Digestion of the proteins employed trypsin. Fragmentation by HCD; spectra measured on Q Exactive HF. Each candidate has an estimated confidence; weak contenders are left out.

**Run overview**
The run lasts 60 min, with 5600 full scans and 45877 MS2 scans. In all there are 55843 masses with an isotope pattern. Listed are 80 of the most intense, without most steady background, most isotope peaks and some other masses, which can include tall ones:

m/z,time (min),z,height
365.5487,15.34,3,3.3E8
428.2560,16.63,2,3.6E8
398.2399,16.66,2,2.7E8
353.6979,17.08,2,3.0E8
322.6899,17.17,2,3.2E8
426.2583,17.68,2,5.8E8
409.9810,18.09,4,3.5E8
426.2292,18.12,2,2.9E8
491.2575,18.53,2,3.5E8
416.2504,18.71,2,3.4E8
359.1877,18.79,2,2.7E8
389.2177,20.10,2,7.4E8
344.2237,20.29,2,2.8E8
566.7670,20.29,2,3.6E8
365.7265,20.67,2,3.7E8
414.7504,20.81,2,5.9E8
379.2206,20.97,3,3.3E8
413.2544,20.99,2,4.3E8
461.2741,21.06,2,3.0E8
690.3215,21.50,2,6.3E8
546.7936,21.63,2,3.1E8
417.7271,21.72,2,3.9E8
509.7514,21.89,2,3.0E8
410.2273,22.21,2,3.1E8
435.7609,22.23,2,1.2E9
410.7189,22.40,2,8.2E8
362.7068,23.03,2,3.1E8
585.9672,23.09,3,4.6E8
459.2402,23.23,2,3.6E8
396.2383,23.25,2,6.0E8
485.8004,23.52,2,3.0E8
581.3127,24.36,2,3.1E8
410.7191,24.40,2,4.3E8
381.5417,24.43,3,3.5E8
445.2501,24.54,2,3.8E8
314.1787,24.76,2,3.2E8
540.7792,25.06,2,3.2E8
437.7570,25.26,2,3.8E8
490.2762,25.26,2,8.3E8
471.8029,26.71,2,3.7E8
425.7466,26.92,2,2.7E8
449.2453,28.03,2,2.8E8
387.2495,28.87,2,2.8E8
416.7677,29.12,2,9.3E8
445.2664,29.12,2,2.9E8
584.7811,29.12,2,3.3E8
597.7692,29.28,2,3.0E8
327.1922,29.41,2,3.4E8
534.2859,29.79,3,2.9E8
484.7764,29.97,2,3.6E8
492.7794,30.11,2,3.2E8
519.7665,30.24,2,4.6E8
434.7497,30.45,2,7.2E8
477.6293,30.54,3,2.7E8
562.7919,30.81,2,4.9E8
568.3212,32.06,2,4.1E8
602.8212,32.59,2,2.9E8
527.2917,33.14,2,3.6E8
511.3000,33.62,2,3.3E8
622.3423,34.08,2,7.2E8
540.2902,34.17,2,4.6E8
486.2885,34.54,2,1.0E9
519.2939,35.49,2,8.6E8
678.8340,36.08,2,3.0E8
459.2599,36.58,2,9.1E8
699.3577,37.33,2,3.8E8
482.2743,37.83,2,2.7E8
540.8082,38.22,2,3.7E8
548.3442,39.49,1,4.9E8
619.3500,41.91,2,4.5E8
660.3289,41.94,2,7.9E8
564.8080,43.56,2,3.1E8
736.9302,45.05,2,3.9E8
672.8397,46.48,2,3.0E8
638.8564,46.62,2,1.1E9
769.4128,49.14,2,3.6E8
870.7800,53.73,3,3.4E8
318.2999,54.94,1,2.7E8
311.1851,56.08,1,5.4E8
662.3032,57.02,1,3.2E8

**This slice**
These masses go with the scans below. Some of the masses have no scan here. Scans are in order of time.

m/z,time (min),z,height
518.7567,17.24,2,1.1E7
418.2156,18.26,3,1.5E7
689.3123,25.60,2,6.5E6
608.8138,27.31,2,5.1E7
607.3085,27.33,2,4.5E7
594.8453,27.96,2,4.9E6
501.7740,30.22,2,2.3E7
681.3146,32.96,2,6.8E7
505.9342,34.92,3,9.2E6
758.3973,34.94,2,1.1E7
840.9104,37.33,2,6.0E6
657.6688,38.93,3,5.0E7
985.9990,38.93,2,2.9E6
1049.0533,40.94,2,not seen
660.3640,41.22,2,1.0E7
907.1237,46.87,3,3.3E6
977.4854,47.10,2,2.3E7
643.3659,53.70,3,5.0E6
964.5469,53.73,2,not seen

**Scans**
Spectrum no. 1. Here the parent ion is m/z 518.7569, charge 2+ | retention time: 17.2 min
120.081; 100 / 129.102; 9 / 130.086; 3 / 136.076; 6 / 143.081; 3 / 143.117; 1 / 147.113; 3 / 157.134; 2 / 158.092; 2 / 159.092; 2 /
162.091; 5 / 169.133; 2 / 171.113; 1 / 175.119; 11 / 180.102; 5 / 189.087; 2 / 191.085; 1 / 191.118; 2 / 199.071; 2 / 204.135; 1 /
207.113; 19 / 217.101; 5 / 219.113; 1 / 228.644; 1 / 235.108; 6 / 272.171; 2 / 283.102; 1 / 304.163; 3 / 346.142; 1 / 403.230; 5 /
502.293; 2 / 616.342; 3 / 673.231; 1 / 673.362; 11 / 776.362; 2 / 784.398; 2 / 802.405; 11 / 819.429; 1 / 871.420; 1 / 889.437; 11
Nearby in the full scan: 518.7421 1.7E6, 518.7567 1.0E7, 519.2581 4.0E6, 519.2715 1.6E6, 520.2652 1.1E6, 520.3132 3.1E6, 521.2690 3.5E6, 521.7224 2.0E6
Match: FSEGNVVER [firm, 99%]
Peak annotations: 120.081 is imm F, 158.092 is y1-17, 175.119 is y1, 207.113 is a2, 235.108 is b2, 304.163 is y2, 346.142 is b3-18, 403.230 is y3, 616.342 is y5, 673.362 is y6, 784.398 is y7-18, 802.405 is y7, 871.420 is y8-18, 889.437 is y8

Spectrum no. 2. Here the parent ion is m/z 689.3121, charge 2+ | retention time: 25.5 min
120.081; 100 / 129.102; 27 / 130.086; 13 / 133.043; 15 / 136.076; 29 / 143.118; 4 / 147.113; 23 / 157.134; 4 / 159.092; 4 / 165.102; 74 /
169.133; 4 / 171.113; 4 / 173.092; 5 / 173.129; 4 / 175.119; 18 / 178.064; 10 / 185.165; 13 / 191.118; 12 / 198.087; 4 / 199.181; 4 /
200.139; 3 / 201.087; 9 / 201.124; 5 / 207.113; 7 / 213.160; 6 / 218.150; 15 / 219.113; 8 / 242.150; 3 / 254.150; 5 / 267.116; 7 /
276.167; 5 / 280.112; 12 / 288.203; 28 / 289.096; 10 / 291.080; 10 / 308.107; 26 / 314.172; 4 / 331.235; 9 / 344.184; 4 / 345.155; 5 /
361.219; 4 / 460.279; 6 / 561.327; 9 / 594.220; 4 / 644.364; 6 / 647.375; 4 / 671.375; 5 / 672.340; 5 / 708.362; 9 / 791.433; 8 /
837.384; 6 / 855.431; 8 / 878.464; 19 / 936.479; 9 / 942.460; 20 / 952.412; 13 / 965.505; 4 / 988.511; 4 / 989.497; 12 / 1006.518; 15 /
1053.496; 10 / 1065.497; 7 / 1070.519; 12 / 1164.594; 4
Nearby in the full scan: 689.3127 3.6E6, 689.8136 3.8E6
Match: FC[Carbamidomethyl]QSFM[Oxidation]TELAK [firm, 99%]
Peak annotations: 120.081 is imm F, 129.102 is y1-18, 130.086 is y1-17, 133.043 is imm C(cam), 147.113 is y1, 200.139 is y2-18, 201.124 is y2-17, 218.150 is y2, 280.112 is a2, 308.107 is b2, 314.172 is int. ELA, 331.235 is y3, 344.184 is int. TEL, 460.279 is y4, 561.327 is y5, 644.364 is y6-64, 708.362 is y6, 791.433 is y7-64, 855.431 is y7, 878.464 is y8-64, 942.460 is y8, 1006.518 is y9-64, 1053.496 is y9-17, 1070.519 is y9

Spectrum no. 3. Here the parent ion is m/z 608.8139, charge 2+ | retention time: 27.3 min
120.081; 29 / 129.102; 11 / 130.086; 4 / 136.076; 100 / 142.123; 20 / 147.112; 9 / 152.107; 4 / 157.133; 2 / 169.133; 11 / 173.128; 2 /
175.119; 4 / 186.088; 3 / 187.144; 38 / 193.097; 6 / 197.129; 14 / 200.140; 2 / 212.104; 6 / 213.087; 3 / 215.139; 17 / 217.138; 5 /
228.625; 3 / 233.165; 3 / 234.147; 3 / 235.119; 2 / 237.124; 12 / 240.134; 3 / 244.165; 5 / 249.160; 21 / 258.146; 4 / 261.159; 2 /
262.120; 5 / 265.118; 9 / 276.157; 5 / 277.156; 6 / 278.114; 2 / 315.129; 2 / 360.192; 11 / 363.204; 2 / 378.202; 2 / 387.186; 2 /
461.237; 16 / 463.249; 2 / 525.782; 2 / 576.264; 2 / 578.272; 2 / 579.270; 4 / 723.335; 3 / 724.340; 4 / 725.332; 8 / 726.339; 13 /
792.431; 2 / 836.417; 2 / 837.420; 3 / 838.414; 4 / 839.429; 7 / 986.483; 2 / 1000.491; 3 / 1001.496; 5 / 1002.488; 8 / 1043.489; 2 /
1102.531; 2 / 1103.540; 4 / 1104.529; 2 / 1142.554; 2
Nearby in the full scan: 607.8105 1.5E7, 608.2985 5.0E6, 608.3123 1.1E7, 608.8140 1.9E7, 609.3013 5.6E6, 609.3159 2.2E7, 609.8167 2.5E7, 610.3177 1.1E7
Match: ITYIFDGQEK as its M+3 isotope [firm, 99%]
Peak annotations: 120.081 is imm F, 129.102 is y1-18, 130.086 is y1-17, 136.076 is imm Y, 147.112 is y1, 186.088 is int. GQ, 187.144 is a2, 197.129 is b2-18, 215.139 is b2, 233.165 is int. IF-28, 237.124 is int. TY-28, 249.160 is int. YI-28, 258.146 is y2-18, 261.159 is int. IF, 265.118 is int. TY, 276.157 is y2, 277.156 is int. YI, 315.129 is int. GQE, 360.192 is b3-18, 378.202 is b3, 387.186 is y3-17, 461.237 is y4, 576.264 is y5, 723.335 is y6, 724.340 is y6 iso1, 836.417 is y7, 837.420 is y7 iso1

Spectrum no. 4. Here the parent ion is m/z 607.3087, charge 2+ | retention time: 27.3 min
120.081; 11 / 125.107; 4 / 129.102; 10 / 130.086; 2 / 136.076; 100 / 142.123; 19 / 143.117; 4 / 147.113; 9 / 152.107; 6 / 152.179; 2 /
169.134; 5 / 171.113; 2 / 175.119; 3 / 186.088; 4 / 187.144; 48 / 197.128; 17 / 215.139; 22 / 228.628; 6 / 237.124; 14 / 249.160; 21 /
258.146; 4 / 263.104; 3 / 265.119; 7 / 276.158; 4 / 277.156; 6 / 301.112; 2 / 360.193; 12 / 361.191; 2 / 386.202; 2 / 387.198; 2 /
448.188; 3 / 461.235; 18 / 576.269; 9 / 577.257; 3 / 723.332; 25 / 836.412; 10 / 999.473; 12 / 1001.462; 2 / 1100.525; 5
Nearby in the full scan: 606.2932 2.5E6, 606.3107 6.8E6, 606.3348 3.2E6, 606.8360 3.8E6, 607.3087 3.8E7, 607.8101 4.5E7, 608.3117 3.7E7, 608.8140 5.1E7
Match: ITYIFDGQEK [firm, 99%]
Peak annotations: 120.081 is imm F, 129.102 is y1-18, 130.086 is y1-17, 136.076 is imm Y, 147.113 is y1, 186.088 is int. GQ, 187.144 is a2, 197.128 is b2-18, 215.139 is b2, 237.124 is int. TY-28, 249.160 is int. YI-28, 258.146 is y2-18, 263.104 is int. FD, 265.119 is int. TY, 276.158 is y2, 277.156 is int. YI, 301.112 is int. DGQ, 360.193 is b3-18, 386.202 is y3-18, 461.235 is y4, 576.269 is y5, 723.332 is y6, 836.412 is y7, 999.473 is y8, 1100.525 is y9

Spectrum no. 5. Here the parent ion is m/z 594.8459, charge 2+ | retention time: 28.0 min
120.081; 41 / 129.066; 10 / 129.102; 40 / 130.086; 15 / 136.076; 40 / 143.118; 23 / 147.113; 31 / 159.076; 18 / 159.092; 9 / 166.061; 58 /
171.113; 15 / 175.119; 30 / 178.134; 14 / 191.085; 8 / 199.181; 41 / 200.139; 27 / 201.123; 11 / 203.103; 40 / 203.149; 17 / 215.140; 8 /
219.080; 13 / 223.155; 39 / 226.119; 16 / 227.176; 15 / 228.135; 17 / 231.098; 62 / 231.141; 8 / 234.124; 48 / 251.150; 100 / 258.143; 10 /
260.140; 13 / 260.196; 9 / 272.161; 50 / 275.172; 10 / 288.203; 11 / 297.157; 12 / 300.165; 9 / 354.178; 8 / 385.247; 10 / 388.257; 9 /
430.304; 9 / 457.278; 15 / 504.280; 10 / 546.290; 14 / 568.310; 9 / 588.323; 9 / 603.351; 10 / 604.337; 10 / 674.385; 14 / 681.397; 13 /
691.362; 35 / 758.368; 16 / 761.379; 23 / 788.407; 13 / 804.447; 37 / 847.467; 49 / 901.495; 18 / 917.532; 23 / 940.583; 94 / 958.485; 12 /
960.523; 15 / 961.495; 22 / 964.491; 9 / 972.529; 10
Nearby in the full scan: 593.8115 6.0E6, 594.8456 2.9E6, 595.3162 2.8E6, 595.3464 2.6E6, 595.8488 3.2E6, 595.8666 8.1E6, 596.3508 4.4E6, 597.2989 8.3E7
Match: TGIIISTDLQK [firm, 99%]
Peak annotations: 129.102 is y1-18, 130.086 is y1-17, 147.113 is y1, 159.076 is b2, 258.143 is y2-17, 272.161 is b3, 275.172 is y2, 385.247 is b4, 388.257 is y3, 604.337 is y5, 691.362 is y6, 804.447 is y7, 917.532 is y8

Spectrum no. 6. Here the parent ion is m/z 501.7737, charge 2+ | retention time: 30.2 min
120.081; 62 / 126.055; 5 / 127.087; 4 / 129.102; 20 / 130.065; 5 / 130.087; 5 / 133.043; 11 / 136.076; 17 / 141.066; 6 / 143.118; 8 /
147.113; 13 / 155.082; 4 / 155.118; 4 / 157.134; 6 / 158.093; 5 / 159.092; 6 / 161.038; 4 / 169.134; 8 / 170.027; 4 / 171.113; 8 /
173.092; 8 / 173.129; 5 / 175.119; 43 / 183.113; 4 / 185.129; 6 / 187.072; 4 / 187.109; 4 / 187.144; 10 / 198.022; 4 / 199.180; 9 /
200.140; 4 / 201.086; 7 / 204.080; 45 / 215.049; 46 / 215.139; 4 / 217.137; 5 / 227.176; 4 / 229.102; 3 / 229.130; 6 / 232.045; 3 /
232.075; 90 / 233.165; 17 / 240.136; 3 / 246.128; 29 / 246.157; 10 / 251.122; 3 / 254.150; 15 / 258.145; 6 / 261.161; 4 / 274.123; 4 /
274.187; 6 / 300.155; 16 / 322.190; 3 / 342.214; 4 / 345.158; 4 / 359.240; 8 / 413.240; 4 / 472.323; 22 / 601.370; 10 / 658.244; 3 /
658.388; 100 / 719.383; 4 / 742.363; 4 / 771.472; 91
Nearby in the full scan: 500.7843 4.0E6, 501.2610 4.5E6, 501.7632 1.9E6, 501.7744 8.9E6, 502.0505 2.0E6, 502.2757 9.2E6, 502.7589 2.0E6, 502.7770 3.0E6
Match: AC[Carbamidomethyl]LGELLAR [firm, 99%]
Peak annotations: 133.043 is imm C(cam), 143.118 is int. LG-28, 157.134 is int. LA-28, 158.093 is y1-17, 171.113 is int. LG, 175.119 is y1, 185.129 is int. LA, 187.072 is int. GE, 199.180 is int. LL-28, 204.080 is a2, 227.176 is int. LL, 229.130 is y2-17, 232.075 is b2, 246.128 is int. C[Carbamidomethyl]L-28, 246.157 is y2, 274.123 is int. C[Carbamidomethyl]L, 300.155 is int. LGE, 342.214 is y3-17, 345.158 is b3, 359.240 is y3, 413.240 is int. LGEL, 472.323 is y4, 601.370 is y5, 658.388 is y6, 771.472 is y7

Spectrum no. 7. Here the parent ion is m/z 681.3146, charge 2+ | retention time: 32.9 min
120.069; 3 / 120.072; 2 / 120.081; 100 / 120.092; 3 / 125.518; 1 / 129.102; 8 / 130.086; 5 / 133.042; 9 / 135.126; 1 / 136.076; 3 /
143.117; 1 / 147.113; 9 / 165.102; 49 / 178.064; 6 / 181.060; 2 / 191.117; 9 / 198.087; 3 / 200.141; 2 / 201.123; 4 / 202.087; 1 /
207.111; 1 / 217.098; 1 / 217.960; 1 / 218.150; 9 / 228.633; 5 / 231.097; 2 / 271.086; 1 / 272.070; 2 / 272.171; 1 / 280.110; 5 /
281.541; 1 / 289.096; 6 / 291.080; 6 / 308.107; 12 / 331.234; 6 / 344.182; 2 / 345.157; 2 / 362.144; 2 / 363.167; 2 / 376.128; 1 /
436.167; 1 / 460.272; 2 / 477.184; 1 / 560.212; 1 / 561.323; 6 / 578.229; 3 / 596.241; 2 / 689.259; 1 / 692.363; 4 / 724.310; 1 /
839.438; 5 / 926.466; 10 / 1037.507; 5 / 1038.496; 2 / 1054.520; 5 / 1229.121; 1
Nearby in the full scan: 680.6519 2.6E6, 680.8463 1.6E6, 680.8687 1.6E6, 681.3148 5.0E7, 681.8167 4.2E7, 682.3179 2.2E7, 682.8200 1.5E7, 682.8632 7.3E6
Compared with scan 2, this peptide measures about 15.99 Da lighter. Shared peaks include scan 2's b2, y1, y2, y3, y4 and y5. Shifted by that mass: scan 2's y6 to 692.363, y7 to 839.438, y8 to 926.466, y9 to 1054.520.
Match: FC[Carbamidomethyl]QSFMTELAK [firm, 99%]
Peak annotations: 120.081 is imm F, 129.102 is y1-18, 130.086 is y1-17, 133.042 is imm C(cam), 147.113 is y1, 200.141 is y2-18, 201.123 is y2-17, 218.150 is y2, 231.097 is int. TE, 280.110 is a2, 289.096 is int. C[Carbamidomethyl]Q, 308.107 is b2, 331.234 is y3, 344.182 is int. TEL, 345.157 is int. QSF-18, 363.167 is int. QSF, 376.128 is int. C[Carbamidomethyl]QS, 436.167 is b3, 460.272 is y4, 561.323 is y5, 692.363 is y6, 839.438 is y7, 926.466 is y8, 1037.507 is y9-17, 1054.520 is y9

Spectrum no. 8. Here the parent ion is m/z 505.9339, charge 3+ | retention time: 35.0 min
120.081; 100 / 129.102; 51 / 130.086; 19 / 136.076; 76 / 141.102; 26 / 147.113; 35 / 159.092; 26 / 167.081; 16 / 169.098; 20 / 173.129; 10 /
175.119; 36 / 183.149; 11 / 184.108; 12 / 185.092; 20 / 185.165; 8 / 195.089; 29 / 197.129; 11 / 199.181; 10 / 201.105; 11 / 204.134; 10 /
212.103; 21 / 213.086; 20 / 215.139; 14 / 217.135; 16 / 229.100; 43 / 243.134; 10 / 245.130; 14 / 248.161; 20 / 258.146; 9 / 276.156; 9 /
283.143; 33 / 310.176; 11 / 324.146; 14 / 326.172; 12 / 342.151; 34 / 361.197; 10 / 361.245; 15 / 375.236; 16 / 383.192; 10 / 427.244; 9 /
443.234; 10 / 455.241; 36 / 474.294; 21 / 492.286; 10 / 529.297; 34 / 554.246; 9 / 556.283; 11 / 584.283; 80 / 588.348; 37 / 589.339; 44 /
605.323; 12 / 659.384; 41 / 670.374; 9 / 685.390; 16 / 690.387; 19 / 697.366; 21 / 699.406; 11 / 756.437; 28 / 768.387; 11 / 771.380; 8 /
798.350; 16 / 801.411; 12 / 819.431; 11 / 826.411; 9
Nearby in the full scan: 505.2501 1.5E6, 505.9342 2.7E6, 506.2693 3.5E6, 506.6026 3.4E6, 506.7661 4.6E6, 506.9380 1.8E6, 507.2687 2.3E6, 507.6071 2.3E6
Match: HGFLEIETPMLTK [firm, 99%]
Peak annotations: 120.081 is imm F, 129.102 is y1-18, 130.086 is y1-17, 147.113 is y1, 195.089 is b2, 248.161 is y2, 324.146 is b3-18, 361.245 is y3, 427.244 is a4, 443.234 is int. TPML, 455.241 is b4, 492.286 is y4, 584.283 is b5, 589.339 is y5, 690.387 is y6, 697.366 is b6, 819.431 is y7, 826.411 is b7

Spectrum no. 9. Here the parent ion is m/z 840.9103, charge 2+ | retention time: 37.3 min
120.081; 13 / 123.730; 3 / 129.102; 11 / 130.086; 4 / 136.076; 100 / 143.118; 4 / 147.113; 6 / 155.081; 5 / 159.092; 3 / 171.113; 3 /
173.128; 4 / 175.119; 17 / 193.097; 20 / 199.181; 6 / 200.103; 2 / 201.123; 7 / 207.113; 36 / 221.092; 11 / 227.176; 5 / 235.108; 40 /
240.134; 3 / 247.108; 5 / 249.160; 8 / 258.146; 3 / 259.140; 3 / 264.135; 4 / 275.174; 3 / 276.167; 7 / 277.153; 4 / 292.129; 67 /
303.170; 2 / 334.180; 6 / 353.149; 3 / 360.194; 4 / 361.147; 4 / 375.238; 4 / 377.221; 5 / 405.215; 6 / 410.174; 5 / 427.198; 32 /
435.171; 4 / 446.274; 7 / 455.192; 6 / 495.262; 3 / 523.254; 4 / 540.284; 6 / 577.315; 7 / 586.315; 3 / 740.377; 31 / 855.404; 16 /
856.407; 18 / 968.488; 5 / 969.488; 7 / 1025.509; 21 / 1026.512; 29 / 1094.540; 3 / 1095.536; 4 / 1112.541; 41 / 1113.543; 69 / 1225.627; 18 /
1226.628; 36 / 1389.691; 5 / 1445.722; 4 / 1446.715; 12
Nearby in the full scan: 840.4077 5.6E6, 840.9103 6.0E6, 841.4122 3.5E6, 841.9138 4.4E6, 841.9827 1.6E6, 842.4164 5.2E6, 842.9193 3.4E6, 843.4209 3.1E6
Match: YAGYLSGIDYMAVTR as its M+1 isotope [firm, 99%]
Peak annotations: 136.076 is imm Y, 143.118 is int. GI-28, 171.113 is int. GI, 173.128 is int. LS-28, 175.119 is y1, 193.097 is int. GY-28, 201.123 is int. LS, 207.113 is a2, 221.092 is int. GY, 235.108 is b2, 240.134 is int. LSG-18, 249.160 is int. YL-28, 258.146 is int. LSG, 259.140 is y2-17, 264.135 is a3, 276.167 is y2, 277.153 is int. YL, 292.129 is b3, 375.238 is y3, 405.215 is int. AGYL, 427.198 is a4, 446.274 is y4, 455.192 is b4, 577.315 is y5, 740.377 is y6, 855.404 is y7, 856.407 is y7 iso1, 968.488 is y8, 969.488 is y8 iso1, 1025.509 is y9, 1026.512 is y9 iso1, 1094.540 is y10-18, 1095.536 is y10-18 iso1, 1112.541 is y10, 1113.543 is y10 iso1, 1225.627 is y11, 1226.628 is y11 iso1, 1445.722 is y13, 1446.715 is y13 iso1

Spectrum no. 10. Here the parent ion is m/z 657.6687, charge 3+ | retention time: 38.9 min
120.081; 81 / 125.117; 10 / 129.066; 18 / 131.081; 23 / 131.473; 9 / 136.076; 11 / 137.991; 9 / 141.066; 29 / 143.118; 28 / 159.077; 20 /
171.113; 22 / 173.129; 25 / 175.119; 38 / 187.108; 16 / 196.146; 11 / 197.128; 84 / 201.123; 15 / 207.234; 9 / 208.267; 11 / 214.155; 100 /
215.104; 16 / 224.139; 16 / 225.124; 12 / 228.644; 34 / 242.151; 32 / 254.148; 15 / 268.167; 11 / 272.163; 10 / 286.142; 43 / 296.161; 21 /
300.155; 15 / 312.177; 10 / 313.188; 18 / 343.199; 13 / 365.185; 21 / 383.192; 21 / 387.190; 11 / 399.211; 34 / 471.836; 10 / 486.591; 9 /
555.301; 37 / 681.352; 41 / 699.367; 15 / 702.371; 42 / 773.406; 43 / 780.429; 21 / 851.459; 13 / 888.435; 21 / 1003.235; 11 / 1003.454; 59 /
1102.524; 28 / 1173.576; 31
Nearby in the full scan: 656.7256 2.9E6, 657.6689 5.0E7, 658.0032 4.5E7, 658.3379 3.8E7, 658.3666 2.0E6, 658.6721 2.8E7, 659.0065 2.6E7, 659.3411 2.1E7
Match: QLASLADVAVDDAFGVSHR [firm, 99%]
Peak annotations: 120.081 is imm F, 131.081 is int. AS-28, 141.066 is int. AS-18, 143.118 is int. VA-28, 159.077 is int. AS, 171.113 is int. VA, 173.129 is int. SL-28, 175.119 is y1, 187.108 is int. VS, 201.123 is int. SL, 214.155 is a2, 215.104 is int. DV, 224.139 is b2-18, 225.124 is b2-17, 242.151 is b2, 254.148 is int. LAS-18, 272.163 is int. LAS, 286.142 is int. ADV, 296.161 is b3-17, 300.155 is int. LAD, 312.177 is y2, 313.188 is b3, 343.199 is int. ASLA, 383.192 is b4-17, 387.190 is int. SLAD, 399.211 is y3, 555.301 is y5, 681.352 is b7-18, 699.367 is b7, 702.371 is y6, 773.406 is y7, 780.429 is b8-18, 851.459 is b9-18, 888.435 is y8, 1003.454 is y9, 1102.524 is y10, 1173.576 is y11

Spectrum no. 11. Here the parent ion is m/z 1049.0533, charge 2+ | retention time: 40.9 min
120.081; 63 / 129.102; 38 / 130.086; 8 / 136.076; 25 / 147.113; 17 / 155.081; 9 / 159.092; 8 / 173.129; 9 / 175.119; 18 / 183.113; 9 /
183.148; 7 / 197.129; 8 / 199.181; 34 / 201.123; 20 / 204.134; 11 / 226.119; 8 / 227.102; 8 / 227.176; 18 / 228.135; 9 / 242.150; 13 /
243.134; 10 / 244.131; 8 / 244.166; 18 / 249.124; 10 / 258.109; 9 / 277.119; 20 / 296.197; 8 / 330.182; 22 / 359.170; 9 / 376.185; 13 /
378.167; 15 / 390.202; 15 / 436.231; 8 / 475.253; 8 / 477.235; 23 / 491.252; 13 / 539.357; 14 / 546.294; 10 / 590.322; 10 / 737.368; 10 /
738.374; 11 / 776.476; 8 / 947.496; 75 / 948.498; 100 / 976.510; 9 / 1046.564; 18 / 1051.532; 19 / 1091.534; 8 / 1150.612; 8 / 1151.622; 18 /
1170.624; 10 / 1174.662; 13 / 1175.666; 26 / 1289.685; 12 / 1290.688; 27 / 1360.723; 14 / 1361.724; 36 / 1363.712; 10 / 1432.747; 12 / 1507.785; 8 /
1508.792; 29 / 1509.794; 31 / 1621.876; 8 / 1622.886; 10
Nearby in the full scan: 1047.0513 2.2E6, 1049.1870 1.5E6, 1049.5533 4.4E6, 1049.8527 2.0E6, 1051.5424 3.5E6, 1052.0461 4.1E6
Match: VTFELFADKVPITAENFR [firm, 99%]
Peak annotations: 120.081 is imm F, 173.129 is a2, 175.119 is y1, 183.113 is b2-18, 201.123 is b2, 330.182 is b3-18, 378.167 is int. TFE, 390.202 is int. FEL, 436.231 is y3, 477.235 is b4, 491.252 is int. TFEL, 590.322 is b5, 947.496 is y8, 1046.564 is y9, 1150.612 is b10, 1174.662 is y10, 1289.685 is y11, 1360.723 is y12, 1507.785 is y13

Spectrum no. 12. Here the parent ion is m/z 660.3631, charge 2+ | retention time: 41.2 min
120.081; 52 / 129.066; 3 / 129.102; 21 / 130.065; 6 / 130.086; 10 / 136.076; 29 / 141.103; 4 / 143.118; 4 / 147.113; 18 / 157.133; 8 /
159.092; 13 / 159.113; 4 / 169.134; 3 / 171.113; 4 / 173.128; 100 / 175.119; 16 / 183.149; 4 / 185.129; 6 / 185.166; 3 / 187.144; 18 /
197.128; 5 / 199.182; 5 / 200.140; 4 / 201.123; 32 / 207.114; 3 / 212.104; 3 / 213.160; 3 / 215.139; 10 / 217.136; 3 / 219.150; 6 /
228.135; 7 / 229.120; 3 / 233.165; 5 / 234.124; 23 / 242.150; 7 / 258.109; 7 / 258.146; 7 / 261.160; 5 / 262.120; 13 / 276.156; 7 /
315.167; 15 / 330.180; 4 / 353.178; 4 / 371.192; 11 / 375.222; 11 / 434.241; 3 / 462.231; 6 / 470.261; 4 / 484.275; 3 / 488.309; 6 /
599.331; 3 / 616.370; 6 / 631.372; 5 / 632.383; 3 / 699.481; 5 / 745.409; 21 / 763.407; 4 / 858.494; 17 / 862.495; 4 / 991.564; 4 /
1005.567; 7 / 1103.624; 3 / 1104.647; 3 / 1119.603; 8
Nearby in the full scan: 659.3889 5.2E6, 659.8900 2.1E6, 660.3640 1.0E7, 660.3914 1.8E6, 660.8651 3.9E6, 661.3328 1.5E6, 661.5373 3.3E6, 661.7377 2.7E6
Match: SLNFIEQIVEK [firm, 99%]
Peak annotations: 120.081 is imm F, 129.102 is y1-18, 130.086 is y1-17, 147.113 is y1, 173.128 is a2, 185.166 is int. IV-28, 200.140 is int. LN-28, 201.123 is b2, 213.160 is int. IV, 228.135 is int. LN, 229.120 is int. VE, 233.165 is int. FI-28, 234.124 is int. NF-28, 242.150 is int. QI, 258.109 is int. EQ, 258.146 is y2-18, 261.160 is int. FI, 262.120 is int. NF, 276.156 is y2, 315.167 is b3, 371.192 is int. IEQ, 375.222 is y3, 434.241 is a4, 462.231 is b4, 470.261 is int. EQIV, 484.275 is int. IEQI, 488.309 is y4, 616.370 is y5, 745.409 is y6, 858.494 is y7, 1005.567 is y8, 1119.603 is y9

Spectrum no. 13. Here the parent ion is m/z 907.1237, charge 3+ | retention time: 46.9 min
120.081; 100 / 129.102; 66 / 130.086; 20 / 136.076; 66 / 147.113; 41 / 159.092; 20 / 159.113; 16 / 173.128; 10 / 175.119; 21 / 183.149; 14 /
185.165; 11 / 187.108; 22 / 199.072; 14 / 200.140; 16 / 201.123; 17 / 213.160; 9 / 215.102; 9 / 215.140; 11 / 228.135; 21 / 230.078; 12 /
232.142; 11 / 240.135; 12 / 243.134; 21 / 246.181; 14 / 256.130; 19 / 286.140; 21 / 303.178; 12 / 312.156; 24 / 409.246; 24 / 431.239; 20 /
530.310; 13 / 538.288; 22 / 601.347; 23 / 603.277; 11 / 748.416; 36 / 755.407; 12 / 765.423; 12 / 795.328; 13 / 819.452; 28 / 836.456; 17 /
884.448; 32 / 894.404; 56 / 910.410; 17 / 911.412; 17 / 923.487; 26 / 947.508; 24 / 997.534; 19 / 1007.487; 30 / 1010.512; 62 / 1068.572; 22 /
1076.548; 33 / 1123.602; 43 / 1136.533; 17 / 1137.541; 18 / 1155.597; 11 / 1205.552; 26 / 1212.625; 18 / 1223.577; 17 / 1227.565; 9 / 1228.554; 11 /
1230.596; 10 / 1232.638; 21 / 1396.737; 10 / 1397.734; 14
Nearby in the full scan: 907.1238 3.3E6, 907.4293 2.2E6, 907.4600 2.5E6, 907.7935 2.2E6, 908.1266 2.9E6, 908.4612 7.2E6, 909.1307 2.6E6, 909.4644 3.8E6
Match: KEVC[Carbamidomethyl]DYVIESVSSVLSSANIEYVK as its M+1 isotope [firm, 99%]
Peak annotations: 129.102 is y1-18, 130.086 is y1-17, 136.076 is imm Y, 147.113 is y1, 240.135 is b2-18, 246.181 is y2, 409.246 is y3, 538.288 is y4, 603.277 is b10-18^2, 748.416 is y14^2, 765.423 is y6, 795.328 is b6, 836.456 is y7, 894.404 is b7, 923.487 is y8, 1007.487 is b8, 1010.512 is y9, 1123.602 is y10, 1136.533 is b9, 1137.541 is b9 iso1, 1205.552 is b10-18, 1223.577 is b10, 1396.737 is y13, 1397.734 is y13 iso1

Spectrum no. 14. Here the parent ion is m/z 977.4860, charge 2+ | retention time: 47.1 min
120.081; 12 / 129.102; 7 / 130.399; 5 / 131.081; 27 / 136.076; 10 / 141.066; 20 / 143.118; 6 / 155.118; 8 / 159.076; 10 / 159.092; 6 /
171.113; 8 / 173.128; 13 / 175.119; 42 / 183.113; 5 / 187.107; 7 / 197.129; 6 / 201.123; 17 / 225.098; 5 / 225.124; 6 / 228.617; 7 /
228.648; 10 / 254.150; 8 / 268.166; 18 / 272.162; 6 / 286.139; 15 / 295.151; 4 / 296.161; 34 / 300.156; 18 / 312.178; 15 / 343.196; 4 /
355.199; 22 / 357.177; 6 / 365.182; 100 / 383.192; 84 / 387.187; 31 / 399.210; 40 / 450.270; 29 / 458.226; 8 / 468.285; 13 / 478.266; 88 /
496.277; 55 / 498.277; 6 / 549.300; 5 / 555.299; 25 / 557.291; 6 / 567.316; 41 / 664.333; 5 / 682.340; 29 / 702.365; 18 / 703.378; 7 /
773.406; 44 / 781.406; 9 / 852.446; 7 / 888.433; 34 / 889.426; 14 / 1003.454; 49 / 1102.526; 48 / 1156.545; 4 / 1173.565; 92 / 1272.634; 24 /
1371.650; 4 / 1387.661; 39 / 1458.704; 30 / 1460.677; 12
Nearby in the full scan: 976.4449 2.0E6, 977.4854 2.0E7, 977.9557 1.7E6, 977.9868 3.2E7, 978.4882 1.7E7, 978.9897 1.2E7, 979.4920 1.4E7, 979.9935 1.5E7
Against scan 10, the neutral mass is about 17.03 Da lighter. Recurring here: that scan's y3, y5, y6, y7, y8, y9, y10 and y11. Shifted by that mass: scan 10's b2 to 225.124, b3 to 296.161, b7 to 682.340.
Match: [Gln->pyro-Glu]-QLASLADVAVDDAFGVSHR [firm, 99%]
Peak annotations: 120.081 is imm F, 131.081 is int. AS-28, 141.066 is int. AS-18, 143.118 is int. VA-28, 159.076 is int. AS, 171.113 is int. VA, 173.128 is int. SL-28, 175.119 is y1, 183.113 is int. SL-18, 187.107 is int. VS, 197.129 is a2, 201.123 is int. SL, 225.098 is int. SH, 225.124 is b2, 254.150 is int. LAS-18, 268.166 is a3, 272.162 is int. LAS, 286.139 is int. ADV, 295.151 is y2-17, 296.161 is b3, 300.156 is int. LAD, 312.178 is y2, 343.196 is int. ASLA, 355.199 is a4, 357.177 is int. ADVA, 365.182 is b4-18, 383.192 is b4, 387.187 is int. SLAD, 399.210 is y3, 468.285 is a5, 478.266 is b5-18, 496.277 is b5, 498.277 is y4, 549.300 is b6-18, 555.299 is y5, 567.316 is b6, 664.333 is b7-18, 682.340 is b7, 702.365 is y6, 773.406 is y7, 781.406 is b8, 852.446 is b9, 888.433 is y8, 1003.454 is y9, 1102.526 is y10, 1156.545 is y11-17, 1173.565 is y11, 1272.634 is y12, 1387.661 is y13, 1458.704 is y14

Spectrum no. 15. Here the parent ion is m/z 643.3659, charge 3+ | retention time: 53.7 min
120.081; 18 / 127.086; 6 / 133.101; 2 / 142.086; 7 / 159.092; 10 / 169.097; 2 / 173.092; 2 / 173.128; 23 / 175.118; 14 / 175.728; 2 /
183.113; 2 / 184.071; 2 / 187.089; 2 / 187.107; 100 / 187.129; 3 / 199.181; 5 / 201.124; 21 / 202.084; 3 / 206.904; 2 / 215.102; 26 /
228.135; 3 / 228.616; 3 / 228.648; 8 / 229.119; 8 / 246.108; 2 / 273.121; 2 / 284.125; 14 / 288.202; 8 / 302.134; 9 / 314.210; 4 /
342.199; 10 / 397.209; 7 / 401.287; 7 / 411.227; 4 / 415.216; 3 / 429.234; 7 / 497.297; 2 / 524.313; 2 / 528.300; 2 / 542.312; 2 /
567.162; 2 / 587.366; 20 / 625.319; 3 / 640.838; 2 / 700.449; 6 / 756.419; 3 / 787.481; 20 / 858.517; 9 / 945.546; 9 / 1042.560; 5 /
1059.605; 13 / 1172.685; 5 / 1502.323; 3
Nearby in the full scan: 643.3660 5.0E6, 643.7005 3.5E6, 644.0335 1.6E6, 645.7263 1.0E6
Match: DVSLLDLLNSASIWLLR [firm, 99%]
Peak annotations: 159.092 is imm W, 173.128 is int. SL-28, 175.118 is y1, 183.113 is int. SL-18, 184.071 is int. NS-18, 187.107 is a2, 201.124 is int. SL, 202.084 is int. NS, 215.102 is b2, 228.135 is int. LN, 229.119 is int. LD, 246.108 is int. SAS, 273.121 is int. NSA, 284.125 is b3-18, 288.202 is y2, 302.134 is b3, 342.199 is int. LLD, 397.209 is b4-18, 401.287 is y3, 415.216 is b4, 429.234 is int. SLLD, 528.300 is b5, 587.366 is y4, 625.319 is b6-18, 700.449 is y5, 756.419 is b7, 787.481 is y6, 858.517 is y7, 945.546 is y8, 1042.560 is y9-17, 1172.685 is y10

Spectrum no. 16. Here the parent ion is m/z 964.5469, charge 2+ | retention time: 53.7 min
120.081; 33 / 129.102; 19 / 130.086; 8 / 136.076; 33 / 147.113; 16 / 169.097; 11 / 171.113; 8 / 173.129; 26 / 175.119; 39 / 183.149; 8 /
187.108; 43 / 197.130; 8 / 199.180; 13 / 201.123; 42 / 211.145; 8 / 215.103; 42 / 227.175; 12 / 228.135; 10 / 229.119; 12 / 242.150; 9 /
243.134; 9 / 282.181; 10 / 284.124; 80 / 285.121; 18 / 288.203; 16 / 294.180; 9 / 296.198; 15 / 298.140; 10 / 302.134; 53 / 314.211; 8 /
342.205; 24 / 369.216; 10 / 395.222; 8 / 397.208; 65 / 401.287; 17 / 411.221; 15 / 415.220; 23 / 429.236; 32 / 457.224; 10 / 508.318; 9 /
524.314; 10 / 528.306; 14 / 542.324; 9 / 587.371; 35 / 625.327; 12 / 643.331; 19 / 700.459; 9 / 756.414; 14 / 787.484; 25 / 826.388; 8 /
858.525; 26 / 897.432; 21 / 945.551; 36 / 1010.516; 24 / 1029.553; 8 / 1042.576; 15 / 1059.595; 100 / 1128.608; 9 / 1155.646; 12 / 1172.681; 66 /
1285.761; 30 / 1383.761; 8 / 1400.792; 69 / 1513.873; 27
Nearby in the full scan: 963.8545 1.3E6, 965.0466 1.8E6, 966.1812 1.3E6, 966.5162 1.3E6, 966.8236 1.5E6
The same neutral mass as scan 15, in a different charge state and at about the same time. The peaks in common include scan 15's y1, y2, y3, y4, y6, y7, y8 and y10.
Match: DVSLLDLLNSASIWLLR [firm, 99%]
Peak annotations: 173.129 is int. SL-28, 175.119 is y1, 187.108 is a2, 199.180 is int. LL-28, 201.123 is int. SL, 215.103 is b2, 227.175 is int. LL, 228.135 is int. LN, 229.119 is int. LD, 284.124 is b3-18, 288.203 is y2, 302.134 is b3, 342.205 is int. LLD, 397.208 is b4-18, 401.287 is y3, 415.220 is b4, 429.236 is int. SLLD, 528.306 is b5, 587.371 is y4, 643.331 is b6, 756.414 is b7, 787.484 is y6, 858.525 is y7, 945.551 is y8, 1042.576 is y9-17, 1059.595 is y9, 1155.646 is y10-17, 1172.681 is y10, 1285.761 is y11, 1383.761 is y12-17, 1400.792 is y12, 1513.873 is y13

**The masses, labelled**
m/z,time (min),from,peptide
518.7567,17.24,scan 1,FSEGNVVER
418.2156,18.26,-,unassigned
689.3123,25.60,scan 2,FC[Carbamidomethyl]QSFM[Oxidation]TELAK
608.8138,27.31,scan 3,ITYIFDGQEK as its M+3 isotope
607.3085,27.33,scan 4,ITYIFDGQEK
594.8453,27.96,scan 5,TGIIISTDLQK
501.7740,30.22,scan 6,AC[Carbamidomethyl]LGELLAR
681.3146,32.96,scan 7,FC[Carbamidomethyl]QSFMTELAK
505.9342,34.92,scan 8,HGFLEIETPMLTK
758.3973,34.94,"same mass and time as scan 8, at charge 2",HGFLEIETPMLTK
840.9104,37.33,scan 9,YAGYLSGIDYMAVTR as its M+1 isotope
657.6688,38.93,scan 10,QLASLADVAVDDAFGVSHR
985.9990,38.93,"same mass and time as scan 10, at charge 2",QLASLADVAVDDAFGVSHR
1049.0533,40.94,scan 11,VTFELFADKVPITAENFR
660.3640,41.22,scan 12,SLNFIEQIVEK
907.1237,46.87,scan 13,KEVC[Carbamidomethyl]DYVIESVSSVLSSANIEYVK as its M+1 isotope
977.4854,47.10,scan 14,[Gln->pyro-Glu]-QLASLADVAVDDAFGVSHR
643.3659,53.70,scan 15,DVSLLDLLNSASIWLLR
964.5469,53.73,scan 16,DVSLLDLLNSASIWLLR